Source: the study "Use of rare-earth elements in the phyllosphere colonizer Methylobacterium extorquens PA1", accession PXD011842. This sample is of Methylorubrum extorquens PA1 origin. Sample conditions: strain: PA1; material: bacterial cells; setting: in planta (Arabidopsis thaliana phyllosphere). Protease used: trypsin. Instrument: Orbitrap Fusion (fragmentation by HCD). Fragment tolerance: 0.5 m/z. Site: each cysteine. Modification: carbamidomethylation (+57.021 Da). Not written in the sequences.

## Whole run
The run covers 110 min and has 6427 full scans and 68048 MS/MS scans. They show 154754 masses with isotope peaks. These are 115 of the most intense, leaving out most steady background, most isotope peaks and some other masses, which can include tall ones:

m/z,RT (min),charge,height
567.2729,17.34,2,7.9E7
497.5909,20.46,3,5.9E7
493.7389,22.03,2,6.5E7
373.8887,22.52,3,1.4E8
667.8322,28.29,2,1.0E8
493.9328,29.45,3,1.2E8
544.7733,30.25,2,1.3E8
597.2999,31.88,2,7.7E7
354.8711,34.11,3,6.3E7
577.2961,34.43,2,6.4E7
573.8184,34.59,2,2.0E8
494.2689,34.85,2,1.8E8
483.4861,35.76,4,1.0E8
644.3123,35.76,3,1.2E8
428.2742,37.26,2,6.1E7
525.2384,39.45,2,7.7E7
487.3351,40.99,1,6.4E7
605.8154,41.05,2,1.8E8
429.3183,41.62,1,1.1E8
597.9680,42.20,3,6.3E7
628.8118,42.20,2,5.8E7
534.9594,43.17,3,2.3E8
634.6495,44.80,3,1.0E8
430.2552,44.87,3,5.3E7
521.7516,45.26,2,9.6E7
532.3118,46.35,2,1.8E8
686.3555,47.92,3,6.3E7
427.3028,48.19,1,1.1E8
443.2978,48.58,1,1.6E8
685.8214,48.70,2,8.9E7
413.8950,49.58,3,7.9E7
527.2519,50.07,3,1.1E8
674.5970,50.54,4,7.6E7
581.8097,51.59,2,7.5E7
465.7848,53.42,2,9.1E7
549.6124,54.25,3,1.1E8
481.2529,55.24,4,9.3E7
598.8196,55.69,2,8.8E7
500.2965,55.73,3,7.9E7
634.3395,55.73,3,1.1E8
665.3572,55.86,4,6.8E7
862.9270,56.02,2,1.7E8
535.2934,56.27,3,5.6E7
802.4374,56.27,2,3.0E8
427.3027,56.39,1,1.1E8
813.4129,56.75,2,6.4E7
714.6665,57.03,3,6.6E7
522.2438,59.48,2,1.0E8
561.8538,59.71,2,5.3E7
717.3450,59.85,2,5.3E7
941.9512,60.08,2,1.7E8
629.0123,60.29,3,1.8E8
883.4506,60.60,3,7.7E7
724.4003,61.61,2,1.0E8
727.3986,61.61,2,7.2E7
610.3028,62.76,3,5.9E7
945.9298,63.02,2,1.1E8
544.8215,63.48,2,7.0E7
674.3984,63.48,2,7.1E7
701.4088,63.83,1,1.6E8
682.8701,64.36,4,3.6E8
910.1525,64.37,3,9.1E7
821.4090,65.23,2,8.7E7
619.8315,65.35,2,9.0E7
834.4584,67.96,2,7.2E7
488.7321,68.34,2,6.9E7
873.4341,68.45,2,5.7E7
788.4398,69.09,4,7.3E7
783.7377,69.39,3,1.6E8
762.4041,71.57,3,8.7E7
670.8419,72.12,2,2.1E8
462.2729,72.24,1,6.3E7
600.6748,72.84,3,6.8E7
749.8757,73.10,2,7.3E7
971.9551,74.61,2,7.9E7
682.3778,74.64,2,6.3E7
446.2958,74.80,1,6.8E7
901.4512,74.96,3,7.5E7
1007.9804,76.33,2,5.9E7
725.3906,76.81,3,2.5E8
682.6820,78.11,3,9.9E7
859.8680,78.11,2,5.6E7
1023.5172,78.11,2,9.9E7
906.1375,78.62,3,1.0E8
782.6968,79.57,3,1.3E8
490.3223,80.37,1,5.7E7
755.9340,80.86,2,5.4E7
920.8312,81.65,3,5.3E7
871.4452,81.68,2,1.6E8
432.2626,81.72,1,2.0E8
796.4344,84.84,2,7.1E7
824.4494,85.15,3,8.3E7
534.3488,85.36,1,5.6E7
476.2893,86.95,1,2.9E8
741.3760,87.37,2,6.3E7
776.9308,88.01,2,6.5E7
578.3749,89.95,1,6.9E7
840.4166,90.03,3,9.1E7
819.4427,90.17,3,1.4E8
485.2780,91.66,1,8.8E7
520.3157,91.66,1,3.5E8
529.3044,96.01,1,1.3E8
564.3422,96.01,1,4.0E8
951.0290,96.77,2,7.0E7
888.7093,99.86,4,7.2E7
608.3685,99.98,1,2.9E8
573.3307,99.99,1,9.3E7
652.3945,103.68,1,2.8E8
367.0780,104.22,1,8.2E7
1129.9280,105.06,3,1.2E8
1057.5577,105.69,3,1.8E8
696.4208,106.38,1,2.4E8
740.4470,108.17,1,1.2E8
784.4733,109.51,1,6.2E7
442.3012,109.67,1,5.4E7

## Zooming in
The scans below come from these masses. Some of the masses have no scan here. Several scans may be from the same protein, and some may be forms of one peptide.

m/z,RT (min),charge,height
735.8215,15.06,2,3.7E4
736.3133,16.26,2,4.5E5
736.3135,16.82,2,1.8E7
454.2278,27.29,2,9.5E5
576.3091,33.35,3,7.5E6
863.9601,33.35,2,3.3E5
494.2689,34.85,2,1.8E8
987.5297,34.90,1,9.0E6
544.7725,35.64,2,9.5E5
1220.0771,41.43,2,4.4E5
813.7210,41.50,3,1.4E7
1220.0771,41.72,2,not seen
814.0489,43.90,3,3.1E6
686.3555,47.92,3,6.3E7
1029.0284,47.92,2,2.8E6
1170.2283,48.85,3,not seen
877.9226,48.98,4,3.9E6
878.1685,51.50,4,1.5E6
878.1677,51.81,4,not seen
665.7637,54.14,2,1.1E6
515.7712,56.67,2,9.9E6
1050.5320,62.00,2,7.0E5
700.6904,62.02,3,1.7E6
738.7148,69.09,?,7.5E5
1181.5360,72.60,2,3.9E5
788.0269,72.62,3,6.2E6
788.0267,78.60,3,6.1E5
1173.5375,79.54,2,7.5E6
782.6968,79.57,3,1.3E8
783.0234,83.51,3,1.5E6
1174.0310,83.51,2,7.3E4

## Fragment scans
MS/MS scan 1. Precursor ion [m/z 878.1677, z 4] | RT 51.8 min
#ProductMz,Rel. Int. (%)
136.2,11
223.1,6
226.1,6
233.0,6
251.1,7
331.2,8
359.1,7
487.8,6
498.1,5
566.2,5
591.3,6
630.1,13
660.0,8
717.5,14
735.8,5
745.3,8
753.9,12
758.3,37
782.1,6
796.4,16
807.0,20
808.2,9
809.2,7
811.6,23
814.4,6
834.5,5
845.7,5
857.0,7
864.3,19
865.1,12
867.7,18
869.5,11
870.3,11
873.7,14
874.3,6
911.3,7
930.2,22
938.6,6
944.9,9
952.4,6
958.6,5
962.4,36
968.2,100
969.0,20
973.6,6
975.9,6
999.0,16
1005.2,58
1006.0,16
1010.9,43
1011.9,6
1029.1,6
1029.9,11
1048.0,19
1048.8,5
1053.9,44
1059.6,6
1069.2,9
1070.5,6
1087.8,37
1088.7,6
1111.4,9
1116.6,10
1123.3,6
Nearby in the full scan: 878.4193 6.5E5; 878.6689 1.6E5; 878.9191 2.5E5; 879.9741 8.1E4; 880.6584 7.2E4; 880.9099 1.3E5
Sequence: YSTEQN(deam)GEDVNSKGICPAALGTKDQQPAAFSPK
Confidence: 65%
Close rivals: YSTEQNGEDVN(deam)SKGICPAALGTKDQQPAAFSPK [20%]; something else [15%]
Peak identities, taking the likeliest candidate: 968.2 is y28(3+), 1053.9 is y30(3+), 1010.9 is y29(3+), 758.3 is y22(3+), 864.3 is y17(2+), 867.7 is y25(3+), 796.4 is y23(3+), 873.7 is p-H2O(4+), 717.5 is y7, 630.1 is y18(3+), 136.2 is imm Y, 331.2 is y3, 251.1 is b2, 1029.1 is y20(2+), 223.1 is a2, 233.0 is b2-H2O, 973.6 is y9, 226.1 is y2-H2O, 1070.5 is y10-H2O, 1059.6 is b20-H2O(2+), 591.3 is b5-H2O

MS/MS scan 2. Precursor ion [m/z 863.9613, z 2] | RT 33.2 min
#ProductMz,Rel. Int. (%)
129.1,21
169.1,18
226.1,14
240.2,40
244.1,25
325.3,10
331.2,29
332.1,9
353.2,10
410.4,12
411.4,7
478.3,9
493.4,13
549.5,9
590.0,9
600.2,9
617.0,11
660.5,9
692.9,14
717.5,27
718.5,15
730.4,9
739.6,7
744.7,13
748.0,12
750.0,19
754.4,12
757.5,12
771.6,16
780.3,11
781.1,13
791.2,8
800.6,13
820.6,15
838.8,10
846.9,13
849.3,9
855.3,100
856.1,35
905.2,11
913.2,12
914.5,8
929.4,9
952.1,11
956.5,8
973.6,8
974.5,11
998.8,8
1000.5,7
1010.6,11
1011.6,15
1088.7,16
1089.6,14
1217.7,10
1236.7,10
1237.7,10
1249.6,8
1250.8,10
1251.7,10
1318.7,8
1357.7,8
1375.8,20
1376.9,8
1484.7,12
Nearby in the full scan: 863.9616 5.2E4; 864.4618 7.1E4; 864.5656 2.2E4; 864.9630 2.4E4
Sequence: PAALGTKDQQPAAFSPK
Confidence: 99%
Peak identities: 855.3 is p-H2O(2+), 240.2 is b3, 331.2 is y3, 717.5 is y7, 244.1 is y2, 129.1 is y1-H2O, 169.1 is b2, 1088.7 is y10, 718.5 is y7 13C, 226.1 is y2-H2O, 493.4 is b6-H2O, 744.7 is y14(2+), 410.4 is b5, 754.4 is b8, 780.3 is y15(2+), 1010.6 is b10, 353.2 is b4, 325.3 is a4, 590.0 is b12(2+), 549.5 is y5, 478.3 is y4, 1249.6 is b13, 973.6 is y9, 956.5 is y9-NH3, 1357.7 is y13-NH3

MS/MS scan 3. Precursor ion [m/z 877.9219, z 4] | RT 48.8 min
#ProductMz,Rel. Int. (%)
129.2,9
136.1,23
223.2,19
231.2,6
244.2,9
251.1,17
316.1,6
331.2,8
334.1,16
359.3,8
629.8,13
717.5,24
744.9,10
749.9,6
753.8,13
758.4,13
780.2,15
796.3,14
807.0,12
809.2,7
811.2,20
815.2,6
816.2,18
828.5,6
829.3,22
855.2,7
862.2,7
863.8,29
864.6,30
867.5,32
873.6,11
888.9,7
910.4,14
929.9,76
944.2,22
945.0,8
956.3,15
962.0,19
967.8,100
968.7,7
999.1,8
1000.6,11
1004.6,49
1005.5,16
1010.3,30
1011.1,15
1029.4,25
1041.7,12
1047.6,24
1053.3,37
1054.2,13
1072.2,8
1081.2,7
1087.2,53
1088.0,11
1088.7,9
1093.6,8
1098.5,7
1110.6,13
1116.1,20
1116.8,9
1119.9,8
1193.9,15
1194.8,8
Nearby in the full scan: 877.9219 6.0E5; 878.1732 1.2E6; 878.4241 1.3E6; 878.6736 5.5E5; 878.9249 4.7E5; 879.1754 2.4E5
Against scan 2, the neutral mass is about 1781.75 Da heavier. The peaks in common include that scan's y2, y3, y7 and y10.
Sequence: YSTEQNGEDVNSKGICPAALGTKDQQPAAFSPK
Confidence: 99%
Peak identities: 967.8 is y28(3+), 929.9 is y27(3+), 1087.2 is y31(3+), 1053.3 is y30(3+), 867.5 is y25(3+), 1010.3 is y29(3+), 863.8 is y17(2+), 1029.4 is y20(2+), 717.5 is y7, 136.1 is imm Y, 829.3 is y24(3+), 944.2 is y18(2+), 223.2 is a2, 251.1 is b2, 334.1 is b3-H2O, 780.2 is b7 or y15(2+), 1193.9 is y23(2+), 796.3 is y23(3+), 758.4 is y22(3+), 629.8 is y18(3+), 1000.6 is y19(2+), 873.6 is p-H2O(4+), 1088.7 is y10, 244.2 is y2, 129.2 is y1-H2O, 359.3 is y7(2+), 331.2 is y3, 888.9 is b25(3+), 828.5 is y8-NH3

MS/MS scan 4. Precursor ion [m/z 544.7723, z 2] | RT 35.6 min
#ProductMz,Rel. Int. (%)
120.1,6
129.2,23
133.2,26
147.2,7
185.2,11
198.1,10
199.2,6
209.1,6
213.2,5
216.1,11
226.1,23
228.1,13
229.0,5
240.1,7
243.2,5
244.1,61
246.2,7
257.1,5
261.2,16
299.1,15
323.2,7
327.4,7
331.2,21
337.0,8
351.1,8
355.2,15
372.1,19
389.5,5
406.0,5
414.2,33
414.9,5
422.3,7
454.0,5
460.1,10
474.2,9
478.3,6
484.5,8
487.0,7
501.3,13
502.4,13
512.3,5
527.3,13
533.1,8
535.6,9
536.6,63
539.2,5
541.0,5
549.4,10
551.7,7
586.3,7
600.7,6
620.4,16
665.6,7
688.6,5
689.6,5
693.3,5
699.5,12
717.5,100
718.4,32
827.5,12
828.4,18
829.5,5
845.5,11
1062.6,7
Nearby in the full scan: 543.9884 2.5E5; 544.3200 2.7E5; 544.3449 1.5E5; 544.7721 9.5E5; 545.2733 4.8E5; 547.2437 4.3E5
Compared with scan 2, this peptide measures about 638.38 Da lighter. Shared peaks include scan 2's y3, y4, y5 and y7. Shifted by that mass: that scan's b10 to 372.1 (b3 here).
Sequence: DQQPAAFSPK
Confidence: 99%
Peak identities: 717.5 is y7, 536.6 is p-NH3(2+), 244.1 is b2 or y2, 414.2 is y8-H2O(2+), 718.4 is y7 13C, 129.2 is y1-H2O, 226.1 is b2-H2O or y2-H2O, 331.2 is y3, 372.1 is b3, 828.4 is b8-NH3 or y8-NH3, 620.4 is y6, 355.2 is b3-NH3, 827.5 is b8-H2O or y8-H2O, 216.1 is a2, 845.5 is y8 or b8, 549.4 is y5, 535.6 is p-H2O(2+), 147.2 is y1, 120.1 is imm F, 478.3 is y4, 512.3 is a5

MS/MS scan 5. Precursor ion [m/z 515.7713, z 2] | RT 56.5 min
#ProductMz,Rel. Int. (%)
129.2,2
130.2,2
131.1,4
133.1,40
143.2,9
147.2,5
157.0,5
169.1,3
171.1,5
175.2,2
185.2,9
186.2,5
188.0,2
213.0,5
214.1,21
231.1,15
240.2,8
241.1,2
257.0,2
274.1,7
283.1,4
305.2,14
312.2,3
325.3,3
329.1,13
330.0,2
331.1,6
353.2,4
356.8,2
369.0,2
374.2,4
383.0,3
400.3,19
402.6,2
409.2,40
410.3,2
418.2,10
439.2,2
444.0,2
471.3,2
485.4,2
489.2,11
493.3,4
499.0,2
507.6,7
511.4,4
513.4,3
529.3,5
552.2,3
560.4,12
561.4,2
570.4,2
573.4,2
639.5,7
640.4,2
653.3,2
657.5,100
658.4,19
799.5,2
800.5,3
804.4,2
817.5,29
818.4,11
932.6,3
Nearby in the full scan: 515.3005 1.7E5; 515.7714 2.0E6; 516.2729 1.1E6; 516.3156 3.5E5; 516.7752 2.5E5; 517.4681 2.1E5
Sequence: (carb)-GICPAALGTK
Confidence: 80%
Close rivals: something else [20%]
Peak identities: 657.5 is y7, 409.2 is y8(2+), 817.5 is y8, 214.1 is b2, 400.3 is y4-H2O, 658.4 is y7 13C, 231.1 is y2-NH3, 305.2 is y3, 329.1 is y7(2+), 560.4 is y6, 818.4 is y8 13C, 489.2 is y5, 418.2 is y4, 639.5 is y7-H2O, 147.2 is y1, 374.2 is b3, 561.4 is y6 13C, 129.2 is y1-H2O, 799.5 is y8-H2O

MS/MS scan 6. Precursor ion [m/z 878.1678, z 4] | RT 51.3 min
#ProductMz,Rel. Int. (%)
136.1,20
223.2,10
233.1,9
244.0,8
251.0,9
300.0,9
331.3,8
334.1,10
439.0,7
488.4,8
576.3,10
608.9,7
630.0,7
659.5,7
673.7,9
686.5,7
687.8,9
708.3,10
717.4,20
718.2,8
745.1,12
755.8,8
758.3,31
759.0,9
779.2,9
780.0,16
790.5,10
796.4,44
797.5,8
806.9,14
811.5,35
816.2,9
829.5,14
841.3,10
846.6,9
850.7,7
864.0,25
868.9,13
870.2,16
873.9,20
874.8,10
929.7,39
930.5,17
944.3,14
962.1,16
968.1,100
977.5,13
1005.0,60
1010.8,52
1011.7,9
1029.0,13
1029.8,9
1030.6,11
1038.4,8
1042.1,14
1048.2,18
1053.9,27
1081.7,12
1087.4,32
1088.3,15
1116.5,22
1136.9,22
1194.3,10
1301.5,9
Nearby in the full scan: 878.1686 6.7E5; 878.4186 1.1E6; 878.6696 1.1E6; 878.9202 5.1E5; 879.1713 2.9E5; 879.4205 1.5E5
Against scan 3, this peptide measures about 0.98 Da heavier. The peaks in common include that scan's y18(2+), y18(3+), y20(2+), y22(3+), y23(3+), y27(3+), y28(3+) and y31(3+).
Sequence: YSTEQN(deam)GEDVNSKGICPAALGTKDQQPAAFSPK
Confidence: 80%
Close rivals: YSTEQ(deam)NGEDVNSKGICPAALGTKDQQPAAFSPK [10%]; YSTEQNGEDVN(deam)SKGICPAALGTKDQQPAAFSPK [5%]
Peak identities, taking the likeliest candidate: 968.1 is y28(3+), 1010.8 is y29(3+), 796.4 is y23(3+), 929.7 is y27(3+), 1087.4 is y31(3+), 758.3 is y22(3+), 1053.9 is y30(3+), 864.0 is y17(2+), 1136.9 is y22(2+), 873.9 is p-H2O(4+), 717.4 is y7, 136.1 is imm Y, 780.0 is y15(2+), 944.3 is y18(2+), 1029.0 is y20(2+), 334.1 is b3-H2O, 223.2 is a2, 846.6 is b24(3+), 251.0 is b2, 233.1 is b2-H2O, 718.2 is y7 13C, 244.0 is y2, 755.8 is b14(2+), 331.3 is y3, 608.9 is y11(2+), 630.0 is y18(3+), 686.5 is y20(3+), 659.5 is y12(2+)

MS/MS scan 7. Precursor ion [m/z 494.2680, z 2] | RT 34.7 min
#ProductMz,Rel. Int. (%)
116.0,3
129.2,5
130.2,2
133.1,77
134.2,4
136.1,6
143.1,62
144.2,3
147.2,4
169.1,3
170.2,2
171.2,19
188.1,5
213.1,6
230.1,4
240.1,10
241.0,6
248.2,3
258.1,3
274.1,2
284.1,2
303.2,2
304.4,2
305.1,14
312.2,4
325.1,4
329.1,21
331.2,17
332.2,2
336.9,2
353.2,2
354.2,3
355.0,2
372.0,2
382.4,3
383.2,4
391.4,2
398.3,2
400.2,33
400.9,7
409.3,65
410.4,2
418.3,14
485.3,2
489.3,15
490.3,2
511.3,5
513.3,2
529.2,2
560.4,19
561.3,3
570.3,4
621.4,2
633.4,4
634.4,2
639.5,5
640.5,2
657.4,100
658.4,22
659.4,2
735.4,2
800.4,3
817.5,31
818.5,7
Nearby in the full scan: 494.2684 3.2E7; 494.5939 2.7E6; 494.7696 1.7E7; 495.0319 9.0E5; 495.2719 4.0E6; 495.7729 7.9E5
Sequence: GICPAALGTK
Confidence: 99%
Peak identities: 657.4 is y7, 409.3 is y8(2+), 143.1 is a2, 817.5 is y8, 658.4 is y7 13C, 329.1 is y7(2+), 171.2 is b2, 560.4 is y6, 331.2 is b3, 489.3 is y5, 305.1 is y3, 418.3 is y4, 818.5 is y8 13C, 639.5 is y7-H2O, 129.2 is y1-H2O, 570.3 is b6, 230.1 is y2-H2O, 147.2 is y1, 248.2 is y2, 800.4 is y8-NH3, 561.3 is y6 13C, 303.2 is a3, 490.3 is y5 13C

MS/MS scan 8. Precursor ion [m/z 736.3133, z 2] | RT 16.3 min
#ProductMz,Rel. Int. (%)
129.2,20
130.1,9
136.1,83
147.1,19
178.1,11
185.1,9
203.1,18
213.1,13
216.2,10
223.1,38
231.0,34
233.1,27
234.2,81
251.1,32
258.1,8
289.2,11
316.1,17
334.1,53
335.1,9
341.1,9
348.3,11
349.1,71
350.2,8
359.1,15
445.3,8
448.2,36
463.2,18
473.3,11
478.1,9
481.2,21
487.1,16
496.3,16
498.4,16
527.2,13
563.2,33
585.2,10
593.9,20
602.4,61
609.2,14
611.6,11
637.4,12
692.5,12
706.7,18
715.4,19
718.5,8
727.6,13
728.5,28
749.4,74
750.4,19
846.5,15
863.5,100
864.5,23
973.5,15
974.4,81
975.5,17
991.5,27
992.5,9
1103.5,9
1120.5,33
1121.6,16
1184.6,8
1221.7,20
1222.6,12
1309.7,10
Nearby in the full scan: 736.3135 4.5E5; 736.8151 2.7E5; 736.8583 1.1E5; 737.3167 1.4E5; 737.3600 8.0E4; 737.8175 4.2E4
Sequence: YSTEQNGEDVN(deam)SK
Confidence: 99%
Peak identities: 863.5 is y8, 234.2 is y2, 974.4 is y9-NH3, 749.4 is y7, 349.1 is y3, 334.1 is b3-H2O, 223.1 is a2, 448.2 is y4, 1120.5 is y10, 563.2 is y5, 251.1 is b2, 233.1 is b2-H2O, 991.5 is y9, 864.5 is y8 13C, 481.2 is b4, 1221.7 is y11, 129.2 is y1-H2O, 147.1 is y1, 750.4 is y7 13C, 463.2 is b4-H2O, 975.5 is y9-NH3 13C, 496.3 is y9(2+), 1121.6 is y10 13C, 609.2 is b5, 727.6 is p-H2O(2+), 1222.6 is y11 13C, 611.6 is y11(2+), 216.2 is y2-H2O, 1103.5 is y10-NH3, 992.5 is y9 13C, 350.2 is y3 13C

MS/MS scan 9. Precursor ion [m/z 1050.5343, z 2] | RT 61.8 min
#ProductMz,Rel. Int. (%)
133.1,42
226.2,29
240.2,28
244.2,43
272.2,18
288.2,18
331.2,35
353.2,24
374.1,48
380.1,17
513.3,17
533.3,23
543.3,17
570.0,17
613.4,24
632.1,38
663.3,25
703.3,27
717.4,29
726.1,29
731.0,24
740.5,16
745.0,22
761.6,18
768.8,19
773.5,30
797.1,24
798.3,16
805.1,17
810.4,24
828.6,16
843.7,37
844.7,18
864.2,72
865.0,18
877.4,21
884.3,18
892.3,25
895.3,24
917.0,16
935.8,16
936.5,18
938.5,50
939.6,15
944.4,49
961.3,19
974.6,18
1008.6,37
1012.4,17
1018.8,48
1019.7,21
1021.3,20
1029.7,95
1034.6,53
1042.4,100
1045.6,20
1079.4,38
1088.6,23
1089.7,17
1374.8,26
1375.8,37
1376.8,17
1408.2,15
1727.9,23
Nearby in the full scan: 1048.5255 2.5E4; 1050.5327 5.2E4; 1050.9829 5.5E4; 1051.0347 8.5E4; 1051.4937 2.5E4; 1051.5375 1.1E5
Against scan 2, the neutral mass is about 373.15 Da heavier. Shared peaks include that scan's y2, y3, y7 and y10. Moved by the same mass: scan 2's b3 to 613.4 (b6 here), b4 to 726.1 (b7 here).
Sequence: (carb)-GICPAALGTKDQQPAAFSPK
Confidence: 85%
Close rivals: something else [15%]
Peak identities: 1042.4 is p-NH3(2+), 864.2 is y17(2+), 944.4 is y18(2+), 374.1 is b3, 244.2 is y2, 331.2 is y3, 726.1 is b7, 226.2 is y2-H2O, 717.4 is y7, 1374.8 is y13, 613.4 is b6, 1088.6 is y10, 884.3 is b9, 1012.4 is b10, 1089.7 is y10 13C

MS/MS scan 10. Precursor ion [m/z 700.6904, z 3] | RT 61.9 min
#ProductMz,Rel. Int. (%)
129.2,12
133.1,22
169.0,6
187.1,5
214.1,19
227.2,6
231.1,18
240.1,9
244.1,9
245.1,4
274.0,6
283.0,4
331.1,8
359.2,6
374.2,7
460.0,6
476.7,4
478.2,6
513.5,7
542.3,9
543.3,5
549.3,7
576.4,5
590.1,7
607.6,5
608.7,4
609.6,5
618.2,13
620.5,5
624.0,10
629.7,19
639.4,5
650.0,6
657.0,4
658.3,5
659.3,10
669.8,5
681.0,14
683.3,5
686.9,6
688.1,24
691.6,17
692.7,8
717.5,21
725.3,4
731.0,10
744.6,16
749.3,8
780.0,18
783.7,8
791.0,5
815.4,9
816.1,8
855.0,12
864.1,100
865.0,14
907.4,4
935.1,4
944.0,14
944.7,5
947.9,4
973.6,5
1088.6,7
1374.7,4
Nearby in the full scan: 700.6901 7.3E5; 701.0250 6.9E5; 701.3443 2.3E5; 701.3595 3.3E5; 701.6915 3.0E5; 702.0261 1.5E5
Same neutral mass as scan 9, in a different charge state and at about the same time. Shared peaks include that scan's b3, y2, y3, y7, y10, y13, y17(2+) and y18(2+).
Sequence: (carb)-GICPAALGTKDQQPAAFSPK
Confidence: 85%
Close rivals: something else [15%]
Peak identities: 864.1 is y17(2+), 688.1 is y13(2+), 717.5 is y7, 629.7 is y18(3+), 214.1 is b2, 780.0 is y15(2+), 744.6 is y14(2+), 944.0 is y18(2+), 855.0 is y17-H2O(2+), 659.3 is y12(2+), 815.4 is y16(2+), 240.1 is y4(2+), 244.1 is y2, 542.3 is b5, 331.1 is y3, 1088.6 is y10, 374.2 is b3, 549.3 is y5, 359.2 is y7(2+), 227.2 is y2-NH3, 620.5 is y6, 973.6 is y9, 1374.7 is y13

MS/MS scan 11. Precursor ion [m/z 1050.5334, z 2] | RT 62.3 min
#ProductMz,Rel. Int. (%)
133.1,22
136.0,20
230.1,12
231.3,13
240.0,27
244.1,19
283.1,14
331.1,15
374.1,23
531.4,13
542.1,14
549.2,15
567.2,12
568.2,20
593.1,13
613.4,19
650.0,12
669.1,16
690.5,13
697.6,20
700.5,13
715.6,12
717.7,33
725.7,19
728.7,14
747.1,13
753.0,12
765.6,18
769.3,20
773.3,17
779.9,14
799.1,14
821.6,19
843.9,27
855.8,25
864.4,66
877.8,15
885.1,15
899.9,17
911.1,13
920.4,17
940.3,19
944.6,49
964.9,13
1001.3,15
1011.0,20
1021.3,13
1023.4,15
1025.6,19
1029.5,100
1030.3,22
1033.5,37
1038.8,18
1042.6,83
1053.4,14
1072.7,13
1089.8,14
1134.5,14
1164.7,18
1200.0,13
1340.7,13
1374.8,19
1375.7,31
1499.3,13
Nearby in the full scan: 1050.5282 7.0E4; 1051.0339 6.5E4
Sequence: no peptide assigned

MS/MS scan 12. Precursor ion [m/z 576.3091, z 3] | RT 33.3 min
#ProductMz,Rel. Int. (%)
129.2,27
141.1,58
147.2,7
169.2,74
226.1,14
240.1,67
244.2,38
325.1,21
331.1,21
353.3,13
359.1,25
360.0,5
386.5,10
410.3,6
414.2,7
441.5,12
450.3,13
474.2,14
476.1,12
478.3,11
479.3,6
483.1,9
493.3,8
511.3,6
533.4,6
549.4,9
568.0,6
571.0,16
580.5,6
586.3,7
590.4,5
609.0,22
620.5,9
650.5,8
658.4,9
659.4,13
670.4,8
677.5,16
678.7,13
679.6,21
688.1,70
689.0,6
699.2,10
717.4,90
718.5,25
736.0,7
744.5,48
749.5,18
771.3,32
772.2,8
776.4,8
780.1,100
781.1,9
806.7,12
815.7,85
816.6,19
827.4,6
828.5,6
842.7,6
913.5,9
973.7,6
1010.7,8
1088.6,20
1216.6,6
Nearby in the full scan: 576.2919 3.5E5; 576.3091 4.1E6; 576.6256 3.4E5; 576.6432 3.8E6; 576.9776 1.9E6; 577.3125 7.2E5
Same neutral mass as scan 2, at another charge and at about the same time. Recurring here: scan 2's y3, y4, y5, y7, y9, y10, y14(2+) and y15(2+).
Sequence: PAALGTKDQQPAAFSPK
Confidence: 99%
Peak identities: 780.1 is y15(2+), 717.4 is y7, 815.7 is y16(2+), 169.2 is b2, 688.1 is y13(2+), 240.1 is b3, 141.1 is a2, 744.5 is y14(2+), 244.2 is y2, 129.2 is y1-H2O, 718.5 is y7 13C, 359.1 is y7(2+), 609.0 is y11(2+), 331.1 is y3, 1088.6 is y10, 226.1 is y2-H2O, 659.4 is y12(2+), 353.3 is b4, 478.3 is y4, 699.2 is b14(2+), 620.5 is y6, 549.4 is y5, 493.3 is b6-H2O, 650.5 is y12-H2O(2+), 1010.7 is b10, 147.2 is y1, 973.7 is y9, 828.5 is y8-NH3, 1216.6 is y11, 410.3 is b5, 511.3 is b6

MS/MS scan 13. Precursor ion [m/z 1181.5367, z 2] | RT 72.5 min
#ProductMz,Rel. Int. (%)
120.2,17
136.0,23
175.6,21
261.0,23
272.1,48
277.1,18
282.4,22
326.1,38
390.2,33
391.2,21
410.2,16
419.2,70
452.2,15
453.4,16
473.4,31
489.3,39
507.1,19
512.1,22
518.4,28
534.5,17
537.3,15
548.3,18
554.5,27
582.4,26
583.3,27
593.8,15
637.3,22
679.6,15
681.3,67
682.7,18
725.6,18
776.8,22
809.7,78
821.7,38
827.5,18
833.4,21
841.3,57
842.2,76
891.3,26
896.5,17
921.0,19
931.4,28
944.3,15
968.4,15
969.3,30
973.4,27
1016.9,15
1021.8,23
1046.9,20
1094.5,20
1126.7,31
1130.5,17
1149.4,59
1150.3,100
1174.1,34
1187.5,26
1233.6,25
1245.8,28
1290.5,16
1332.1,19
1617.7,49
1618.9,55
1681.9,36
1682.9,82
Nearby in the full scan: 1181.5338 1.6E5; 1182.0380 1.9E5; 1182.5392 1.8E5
Sequence: TGLFYVPTNHVCM(ox)DYEPFR
Confidence: 90%
Peak identities: 419.2 is y3 or b4, 681.3 is b6, 841.3 is y13(2+), 272.1 is b3, 1681.9 is y13, 973.4 is y7, 582.4 is b5, 136.0 is imm Y, 1094.5 is b18(2+), 548.3 is y4, 1130.5 is b10, 120.2 is imm F

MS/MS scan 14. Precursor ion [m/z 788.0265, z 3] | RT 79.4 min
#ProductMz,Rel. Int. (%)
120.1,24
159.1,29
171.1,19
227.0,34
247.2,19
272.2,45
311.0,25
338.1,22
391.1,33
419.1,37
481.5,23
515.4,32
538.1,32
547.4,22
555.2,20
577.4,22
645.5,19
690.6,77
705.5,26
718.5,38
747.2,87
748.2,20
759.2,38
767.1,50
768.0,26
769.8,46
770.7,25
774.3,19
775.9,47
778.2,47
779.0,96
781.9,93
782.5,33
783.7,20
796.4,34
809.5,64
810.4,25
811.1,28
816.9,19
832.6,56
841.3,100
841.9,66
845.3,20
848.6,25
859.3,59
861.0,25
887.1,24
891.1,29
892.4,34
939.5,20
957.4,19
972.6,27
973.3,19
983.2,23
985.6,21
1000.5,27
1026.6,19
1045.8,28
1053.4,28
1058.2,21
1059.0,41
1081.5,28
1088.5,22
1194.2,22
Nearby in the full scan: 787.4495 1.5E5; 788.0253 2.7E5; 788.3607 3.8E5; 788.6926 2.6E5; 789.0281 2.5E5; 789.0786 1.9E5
The same neutral mass as scan 13, at another charge, but 7 min later. Shared peaks include scan 13's b3, y7 and y13(2+).
Sequence: TGLFYVPTNHVCM(ox)DYEPFR
Confidence: 90%
Peak identities: 841.3 is y13(2+), 781.9 is p-H2O(3+), 778.2 is b7, 272.2 is b3, 419.1 is y3 or b4, 159.1 is b2, 891.1 is y14(2+), 1045.8 is y16(2+), 972.6 is y15(2+) or b16(2+), 120.1 is imm F, 973.3 is y7

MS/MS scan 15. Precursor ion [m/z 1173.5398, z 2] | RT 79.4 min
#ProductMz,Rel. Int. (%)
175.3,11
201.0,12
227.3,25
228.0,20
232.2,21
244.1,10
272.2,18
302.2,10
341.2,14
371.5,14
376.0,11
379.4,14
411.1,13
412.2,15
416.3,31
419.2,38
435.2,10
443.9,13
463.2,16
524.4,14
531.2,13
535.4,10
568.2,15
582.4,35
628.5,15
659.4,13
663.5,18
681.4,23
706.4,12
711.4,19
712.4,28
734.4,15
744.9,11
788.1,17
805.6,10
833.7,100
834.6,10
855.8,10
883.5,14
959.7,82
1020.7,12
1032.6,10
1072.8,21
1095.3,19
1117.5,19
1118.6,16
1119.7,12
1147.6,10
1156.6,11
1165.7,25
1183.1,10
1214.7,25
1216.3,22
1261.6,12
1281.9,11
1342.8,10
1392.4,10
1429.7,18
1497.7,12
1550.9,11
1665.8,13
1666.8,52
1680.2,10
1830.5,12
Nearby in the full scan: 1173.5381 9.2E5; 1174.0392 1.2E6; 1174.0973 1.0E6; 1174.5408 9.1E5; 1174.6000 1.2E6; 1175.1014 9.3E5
Compared with scan 13, the neutral mass is about 15.99 Da lighter. Recurring here: that scan's b3, b5 and b6. Shifted by that mass, divided by the ion's charge: that scan's y13 to 1665.8, y13(2+) to 833.7.
Sequence: TGLFYVPTNHVCMDYEPFR
Confidence: 99%
Peak identities: 833.7 is y13(2+), 419.2 is y3 or b4, 582.4 is b5, 681.4 is b6, 1117.5 is y8, 711.4 is y5, 272.2 is b3, 663.5 is b6-H2O, 1118.6 is y8 13C, 734.4 is y11(2+), 1665.8 is y13, 244.1 is a3

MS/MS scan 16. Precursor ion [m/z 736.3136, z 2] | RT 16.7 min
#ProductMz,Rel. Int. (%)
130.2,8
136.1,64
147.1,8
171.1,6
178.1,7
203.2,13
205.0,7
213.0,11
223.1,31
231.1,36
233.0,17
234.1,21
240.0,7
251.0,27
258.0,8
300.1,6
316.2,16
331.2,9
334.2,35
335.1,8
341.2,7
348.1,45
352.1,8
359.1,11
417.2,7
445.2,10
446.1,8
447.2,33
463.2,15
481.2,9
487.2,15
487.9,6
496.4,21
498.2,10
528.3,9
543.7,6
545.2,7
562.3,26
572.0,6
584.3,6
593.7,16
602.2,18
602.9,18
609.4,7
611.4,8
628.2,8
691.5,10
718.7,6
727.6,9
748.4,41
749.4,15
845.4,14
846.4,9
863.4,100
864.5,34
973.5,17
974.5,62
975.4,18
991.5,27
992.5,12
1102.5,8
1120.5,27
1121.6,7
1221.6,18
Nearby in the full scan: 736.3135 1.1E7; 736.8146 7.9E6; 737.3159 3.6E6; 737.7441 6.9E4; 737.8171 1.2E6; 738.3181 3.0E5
The same precursor as scan 8 and at about the same time. A modification may sit on another residue here, which would move the fragments between the two sites. Recurring here: that scan's y1, y2, y8, y9, y9(2+), y10, y11 and y11(2+).
Sequence: YSTEQN(deam)GEDVNSK
Confidence: 95%
Peak identities: 863.4 is y8, 348.1 is y3, 748.4 is y7, 334.2 is b3-H2O, 864.5 is y8 13C, 447.2 is y4, 223.1 is a2, 251.0 is b2, 1120.5 is y10, 991.5 is y9, 562.3 is y5, 496.4 is y9(2+), 234.1 is y2, 1221.6 is y11, 233.0 is b2-H2O, 749.4 is y7 13C, 463.2 is b4-H2O, 845.4 is y8-H2O, 992.5 is y9 13C, 691.5 is y6, 846.4 is y8-H2O 13C, 727.6 is p-H2O(2+), 331.2 is y3-NH3, 481.2 is b4, 130.2 is y1-NH3, 1102.5 is y10-H2O, 147.1 is y1, 611.4 is y11(2+), 352.1 is b3, 1121.6 is y10 13C, 545.2 is y5-NH3, 609.4 is b5

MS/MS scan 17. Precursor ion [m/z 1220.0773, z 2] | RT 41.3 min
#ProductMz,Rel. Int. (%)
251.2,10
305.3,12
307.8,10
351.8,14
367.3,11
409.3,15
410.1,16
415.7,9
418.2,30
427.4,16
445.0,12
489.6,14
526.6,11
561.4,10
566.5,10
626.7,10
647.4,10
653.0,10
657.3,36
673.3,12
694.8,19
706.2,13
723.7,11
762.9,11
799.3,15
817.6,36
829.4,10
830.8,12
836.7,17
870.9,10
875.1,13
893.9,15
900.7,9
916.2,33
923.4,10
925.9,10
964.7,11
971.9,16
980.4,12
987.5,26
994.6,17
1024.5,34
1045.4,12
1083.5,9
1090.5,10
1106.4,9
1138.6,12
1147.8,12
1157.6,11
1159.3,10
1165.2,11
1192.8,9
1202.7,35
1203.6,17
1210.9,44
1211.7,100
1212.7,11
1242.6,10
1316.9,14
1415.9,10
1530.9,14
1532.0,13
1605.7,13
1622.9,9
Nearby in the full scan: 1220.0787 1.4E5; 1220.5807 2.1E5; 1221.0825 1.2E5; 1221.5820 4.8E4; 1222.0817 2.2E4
Compared with scan 7, this peptide measures about 1451.62 Da heavier. Shared peaks include scan 7's y3, y4, y5, y7 and y8. Shifted by that mass: scan 7's b2 to 1622.9 (b15 here).
Sequence: YSTEQNGEDVNSKGICPAALGTK
Confidence: 99%
Peak identities: 1210.9 is p-H2O(2+), 817.6 is y8, 657.3 is y7, 1202.7 is y12, 1024.5 is b9, 916.2 is y18(2+), 418.2 is y4, 987.5 is y10, 1203.6 is y12 13C, 1316.9 is y13, 489.6 is y5, 1530.9 is y15, 1532.0 is y15 13C, 706.2 is b6-NH3, 1605.7 is b15-NH3, 830.8 is y16(2+), 305.3 is y3, 1415.9 is y14, 251.2 is b2, 1106.4 is b10-NH3, 1622.9 is b15

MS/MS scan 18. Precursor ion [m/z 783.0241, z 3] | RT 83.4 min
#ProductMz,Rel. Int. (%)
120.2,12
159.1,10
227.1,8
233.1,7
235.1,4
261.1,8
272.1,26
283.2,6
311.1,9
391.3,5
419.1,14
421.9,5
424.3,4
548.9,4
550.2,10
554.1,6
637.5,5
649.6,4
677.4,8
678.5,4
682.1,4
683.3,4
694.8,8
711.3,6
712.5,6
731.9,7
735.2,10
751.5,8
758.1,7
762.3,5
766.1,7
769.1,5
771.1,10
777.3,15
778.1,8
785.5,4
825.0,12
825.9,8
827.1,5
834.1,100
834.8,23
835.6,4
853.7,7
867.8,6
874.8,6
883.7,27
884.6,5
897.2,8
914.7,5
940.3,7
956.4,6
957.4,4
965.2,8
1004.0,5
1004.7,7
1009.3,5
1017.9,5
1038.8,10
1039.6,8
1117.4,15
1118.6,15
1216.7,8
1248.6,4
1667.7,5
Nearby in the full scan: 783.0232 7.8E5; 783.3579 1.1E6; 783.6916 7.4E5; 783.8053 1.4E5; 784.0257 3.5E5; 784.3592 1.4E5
Against scan 15, this peptide measures about 0.99 Da heavier. Recurring here: scan 15's b3, y5, y8 and y13(2+).
Sequence: TGLFYVPTN(deam)HVCMDYEPFR
Confidence: 95%
Peak identities: 834.1 is y13(2+), 883.7 is y14(2+), 272.1 is b3, 777.3 is p-H2O(3+), 1117.4 is y8, 419.1 is y3 or b4, 825.0 is y13-H2O(2+), 120.2 is imm F, 735.2 is y11(2+), 1038.8 is y16(2+), 159.1 is b2, 965.2 is y15(2+) or b16(2+), 677.4 is y10(2+), 1216.7 is y9, 940.3 is y7-NH3, 711.3 is y5, 785.5 is y12(2+)

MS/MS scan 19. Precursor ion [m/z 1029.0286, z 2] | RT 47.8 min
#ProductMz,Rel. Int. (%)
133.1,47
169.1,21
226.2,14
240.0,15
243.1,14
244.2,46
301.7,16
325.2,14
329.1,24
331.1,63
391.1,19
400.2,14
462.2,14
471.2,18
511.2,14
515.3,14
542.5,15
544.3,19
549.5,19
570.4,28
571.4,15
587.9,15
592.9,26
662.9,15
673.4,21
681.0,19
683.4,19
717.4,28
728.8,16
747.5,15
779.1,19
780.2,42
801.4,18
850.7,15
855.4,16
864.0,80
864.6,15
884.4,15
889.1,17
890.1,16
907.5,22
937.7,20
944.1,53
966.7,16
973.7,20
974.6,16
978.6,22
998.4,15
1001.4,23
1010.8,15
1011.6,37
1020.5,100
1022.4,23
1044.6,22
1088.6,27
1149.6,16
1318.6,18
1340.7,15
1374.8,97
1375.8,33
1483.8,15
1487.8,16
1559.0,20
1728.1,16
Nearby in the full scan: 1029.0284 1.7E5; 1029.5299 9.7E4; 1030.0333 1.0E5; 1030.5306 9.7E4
Compared with scan 10, the neutral mass is about 43.01 Da lighter. Recurring here: scan 10's y2, y5, y7, y9, y10, y13, y15(2+) and y18(2+).
Sequence: GICPAALGTKDQQPAAFSPK
Confidence: 99%
Peak identities: 1020.5 is p-H2O(2+), 1374.8 is y13, 864.0 is y17(2+) or b17(2+), 331.1 is b3 or y3, 944.1 is y18(2+), 244.2 is y2, 780.2 is y15(2+), 1375.8 is y13 13C, 717.4 is y7, 570.4 is b6, 1088.6 is y10, 907.5 is b18(2+), 1559.0 is y15, 973.7 is y9, 683.4 is b7, 549.5 is y5, 471.2 is a5, 1487.8 is y14, 974.6 is y9 13C, 1340.7 is b13, 542.5 is a6, 400.2 is a4, 226.2 is y2-H2O

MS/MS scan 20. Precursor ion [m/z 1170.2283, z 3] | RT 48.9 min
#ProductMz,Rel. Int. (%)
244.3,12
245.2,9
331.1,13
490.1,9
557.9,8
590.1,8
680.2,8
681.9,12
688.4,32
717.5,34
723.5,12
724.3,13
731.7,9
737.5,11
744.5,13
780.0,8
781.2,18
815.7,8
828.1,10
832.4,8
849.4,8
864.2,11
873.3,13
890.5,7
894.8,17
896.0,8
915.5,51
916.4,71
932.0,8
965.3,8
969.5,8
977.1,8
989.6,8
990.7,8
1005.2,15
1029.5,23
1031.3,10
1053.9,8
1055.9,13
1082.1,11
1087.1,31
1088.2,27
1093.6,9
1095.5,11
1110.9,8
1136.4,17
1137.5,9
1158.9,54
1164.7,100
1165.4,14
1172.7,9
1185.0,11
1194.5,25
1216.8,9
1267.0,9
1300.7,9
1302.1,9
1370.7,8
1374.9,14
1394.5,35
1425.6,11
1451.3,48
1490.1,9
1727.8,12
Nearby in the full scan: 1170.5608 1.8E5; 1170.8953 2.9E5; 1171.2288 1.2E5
Same neutral mass as scan 3, in a different charge state and at about the same time. The peaks in common include that scan's y2, y3, y7, y17(2+), y20(2+) and y31(3+).
Sequence: YSTEQNGEDVNSKGICPAALGTKDQQPAAFSPK
Confidence: 90%
Peak identities: 1164.7 is p-H2O(3+), 717.5 is y7, 1087.1 is y31(3+), 1029.5 is y20(2+), 1374.9 is y13, 744.5 is y14(2+), 331.1 is y3, 244.3 is y2, 723.5 is b6, 1095.5 is a10, 864.2 is y17(2+), 1216.8 is y11, 1300.7 is y25(2+) or y12-NH3, 780.0 is y15(2+), 815.7 is y16(2+)

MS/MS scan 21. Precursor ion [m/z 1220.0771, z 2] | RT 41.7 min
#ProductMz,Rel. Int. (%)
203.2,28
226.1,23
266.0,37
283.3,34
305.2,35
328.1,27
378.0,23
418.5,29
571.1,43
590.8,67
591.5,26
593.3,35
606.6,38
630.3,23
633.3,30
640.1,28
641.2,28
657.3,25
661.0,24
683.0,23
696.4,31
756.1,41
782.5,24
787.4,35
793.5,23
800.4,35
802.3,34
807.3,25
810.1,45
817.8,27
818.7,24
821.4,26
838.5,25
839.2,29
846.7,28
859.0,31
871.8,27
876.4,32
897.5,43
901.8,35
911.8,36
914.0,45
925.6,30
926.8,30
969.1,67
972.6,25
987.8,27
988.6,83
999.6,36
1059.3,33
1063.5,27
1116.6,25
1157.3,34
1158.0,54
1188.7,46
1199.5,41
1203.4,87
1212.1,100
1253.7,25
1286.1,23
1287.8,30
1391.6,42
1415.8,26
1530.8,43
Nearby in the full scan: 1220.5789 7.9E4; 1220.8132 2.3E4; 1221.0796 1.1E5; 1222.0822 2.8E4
Same precursor as scan 17 and at about the same time. The peaks in common include that scan's y3, y4, y7, y10, y14 and y15.
Sequence: YSTEQNGEDVNSKGICPAALGTK
Confidence: 90%
Peak identities: 1530.8 is y15, 305.2 is y3, 859.0 is y17(2+), 418.5 is y4, 987.8 is y10, 1415.8 is y14, 657.3 is y7

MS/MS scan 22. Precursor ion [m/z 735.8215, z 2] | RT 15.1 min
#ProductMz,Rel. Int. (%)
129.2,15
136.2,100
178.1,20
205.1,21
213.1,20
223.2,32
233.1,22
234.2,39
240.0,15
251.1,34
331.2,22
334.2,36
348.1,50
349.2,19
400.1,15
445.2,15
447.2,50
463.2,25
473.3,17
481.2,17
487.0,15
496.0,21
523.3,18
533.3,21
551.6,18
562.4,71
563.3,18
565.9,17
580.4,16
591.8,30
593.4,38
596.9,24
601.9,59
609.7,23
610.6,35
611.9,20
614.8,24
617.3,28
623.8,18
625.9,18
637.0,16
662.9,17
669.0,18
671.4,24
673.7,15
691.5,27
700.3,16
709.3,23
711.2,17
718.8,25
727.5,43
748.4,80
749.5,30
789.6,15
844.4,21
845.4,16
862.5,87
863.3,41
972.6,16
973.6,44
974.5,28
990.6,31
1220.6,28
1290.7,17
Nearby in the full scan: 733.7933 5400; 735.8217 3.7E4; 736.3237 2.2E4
Relative to scan 8, the neutral mass is about 0.98 Da lighter. Shared peaks include that scan's b2, b4, y2 and y9(2+).
Sequence: YSTEQNGEDVNSK
Confidence: 99%
Peak identities: 862.5 is y8, 748.4 is y7, 562.4 is y5, 348.1 is y3, 447.2 is y4, 863.3 is y8 13C, 234.2 is y2, 334.2 is b3-H2O, 251.1 is b2, 223.2 is a2, 990.6 is y9, 749.5 is y7 13C, 1220.6 is y11, 691.5 is y6, 463.2 is b4-H2O, 233.1 is b2-H2O, 331.2 is y3-NH3, 496.0 is y9(2+), 844.4 is y8-H2O, 563.3 is y5 13C, 481.2 is b4, 129.2 is y1-H2O

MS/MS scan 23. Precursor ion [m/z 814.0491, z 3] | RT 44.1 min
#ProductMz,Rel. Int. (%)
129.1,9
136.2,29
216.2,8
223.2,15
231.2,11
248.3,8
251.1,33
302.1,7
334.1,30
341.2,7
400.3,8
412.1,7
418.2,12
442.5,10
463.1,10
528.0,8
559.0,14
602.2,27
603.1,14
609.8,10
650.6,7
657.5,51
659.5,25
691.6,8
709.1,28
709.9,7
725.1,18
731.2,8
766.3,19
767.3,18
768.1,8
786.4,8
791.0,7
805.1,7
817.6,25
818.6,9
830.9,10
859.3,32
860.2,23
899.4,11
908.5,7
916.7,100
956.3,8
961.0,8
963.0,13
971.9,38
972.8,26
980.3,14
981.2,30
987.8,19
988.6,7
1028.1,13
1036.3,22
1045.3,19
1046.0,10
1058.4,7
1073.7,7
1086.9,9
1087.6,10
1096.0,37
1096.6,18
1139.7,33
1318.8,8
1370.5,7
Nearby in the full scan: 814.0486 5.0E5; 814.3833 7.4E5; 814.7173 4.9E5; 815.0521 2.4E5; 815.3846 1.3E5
Compared with scan 17, this peptide measures about 0.99 Da heavier. Shared peaks include scan 17's b2, y4, y7, y8, y10, y16(2+) and y18(2+).
Sequence: YSTEQNGEDVN(deam)SKGICPAALGTK
Confidence: 85%
Close rivals: something else [15%]
Peak identities: 916.7 is y18(2+), 657.5 is y7, 251.1 is b2, 859.3 is y17(2+), 136.2 is imm Y, 709.1 is y14(2+), 602.2 is y12(2+), 817.6 is y8, 659.5 is y13(2+), 1036.3 is y20-H2O(2+), 766.3 is y15(2+), 1045.3 is y20(2+), 987.8 is y10, 223.2 is a2, 418.2 is y4, 231.2 is y2-NH3, 830.9 is y16(2+), 818.6 is y8 13C, 129.1 is y1-H2O, 248.3 is y2, 400.3 is y4-H2O, 988.6 is y10 13C, 650.6 is y13-H2O(2+)

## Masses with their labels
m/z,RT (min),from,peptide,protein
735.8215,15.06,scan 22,YSTEQNGEDVNSK,Putative PQQ-linked dehydrogenase (A0A2N9ATZ4)
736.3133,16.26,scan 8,YSTEQNGEDVN(deam)SK,Putative PQQ-linked dehydrogenase (A0A2N9ATZ4)
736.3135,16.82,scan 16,YSTEQN(deam)GEDVNSK,Putative PQQ-linked dehydrogenase (A0A2N9ATZ4)
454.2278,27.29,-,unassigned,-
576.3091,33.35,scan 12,PAALGTKDQQPAAFSPK,Putative PQQ-linked dehydrogenase (A0A2N9ATZ4)
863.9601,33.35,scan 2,PAALGTKDQQPAAFSPK,Putative PQQ-linked dehydrogenase (A0A2N9ATZ4)
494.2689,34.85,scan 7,GICPAALGTK,Putative PQQ-linked dehydrogenase (A0A2N9ATZ4)
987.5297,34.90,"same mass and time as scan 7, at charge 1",GICPAALGTK,Putative PQQ-linked dehydrogenase (A0A2N9ATZ4)
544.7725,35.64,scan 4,DQQPAAFSPK,Putative PQQ-linked dehydrogenase (A0A2N9ATZ4)
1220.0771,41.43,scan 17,YSTEQNGEDVNSKGICPAALGTK,Putative PQQ-linked dehydrogenase (A0A2N9ATZ4)
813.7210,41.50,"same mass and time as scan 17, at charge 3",YSTEQNGEDVNSKGICPAALGTK,Putative PQQ-linked dehydrogenase (A0A2N9ATZ4)
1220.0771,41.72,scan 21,YSTEQNGEDVNSKGICPAALGTK,Putative PQQ-linked dehydrogenase (A0A2N9ATZ4)
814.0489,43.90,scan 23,YSTEQNGEDVN(deam)SKGICPAALGTK,Putative PQQ-linked dehydrogenase (A0A2N9ATZ4)
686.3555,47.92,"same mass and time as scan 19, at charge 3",GICPAALGTKDQQPAAFSPK,Putative PQQ-linked dehydrogenase (A0A2N9ATZ4)
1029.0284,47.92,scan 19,GICPAALGTKDQQPAAFSPK,Putative PQQ-linked dehydrogenase (A0A2N9ATZ4)
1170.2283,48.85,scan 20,YSTEQNGEDVNSKGICPAALGTKDQQPAAFSPK,Putative PQQ-linked dehydrogenase (A0A2N9ATZ4)
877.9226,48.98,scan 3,YSTEQNGEDVNSKGICPAALGTKDQQPAAFSPK,Putative PQQ-linked dehydrogenase (A0A2N9ATZ4)
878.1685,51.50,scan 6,YSTEQN(deam)GEDVNSKGICPAALGTKDQQPAAFSPK (site uncertain),Putative PQQ-linked dehydrogenase (A0A2N9ATZ4)
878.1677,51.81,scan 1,YSTEQN(deam)GEDVNSKGICPAALGTKDQQPAAFSPK (site uncertain),Putative PQQ-linked dehydrogenase (A0A2N9ATZ4)
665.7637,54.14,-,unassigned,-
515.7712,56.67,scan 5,(carb)-GICPAALGTK (uncertain),"Putative PQQ-linked dehydrogenase (A0A2N9ATZ4), if the peptide is right"
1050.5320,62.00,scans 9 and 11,(carb)-GICPAALGTKDQQPAAFSPK,Putative PQQ-linked dehydrogenase (A0A2N9ATZ4)
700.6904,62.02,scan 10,(carb)-GICPAALGTKDQQPAAFSPK,Putative PQQ-linked dehydrogenase (A0A2N9ATZ4)
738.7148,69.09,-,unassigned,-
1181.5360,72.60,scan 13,TGLFYVPTNHVCM(ox)DYEPFR,Putative PQQ-linked dehydrogenase (A0A2N9ATZ4)
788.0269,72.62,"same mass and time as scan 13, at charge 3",TGLFYVPTNHVCM(ox)DYEPFR,Putative PQQ-linked dehydrogenase (A0A2N9ATZ4)
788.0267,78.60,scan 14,TGLFYVPTNHVCM(ox)DYEPFR,Putative PQQ-linked dehydrogenase (A0A2N9ATZ4)
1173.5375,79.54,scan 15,TGLFYVPTNHVCMDYEPFR,Putative PQQ-linked dehydrogenase (A0A2N9ATZ4)
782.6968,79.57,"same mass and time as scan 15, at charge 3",TGLFYVPTNHVCMDYEPFR,Putative PQQ-linked dehydrogenase (A0A2N9ATZ4)
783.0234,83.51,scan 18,TGLFYVPTN(deam)HVCMDYEPFR,Putative PQQ-linked dehydrogenase (A0A2N9ATZ4)
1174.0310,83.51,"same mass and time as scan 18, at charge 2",TGLFYVPTN(deam)HVCMDYEPFR,Putative PQQ-linked dehydrogenase (A0A2N9ATZ4)

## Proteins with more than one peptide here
- Scans 1, 2, 3, 4, 6, 7, 8, 9, 10, 12, 13, 14, 15, 16, 17, 18, 19, 20, 21, 22 and 23: 8 peptides of Putative PQQ-linked dehydrogenase (TK0001_4166, A0A2N9ATZ4, Methylorubrum extorquens). These scans cover residues 398-449 of its 606 residues. Scan 5 may belong here too.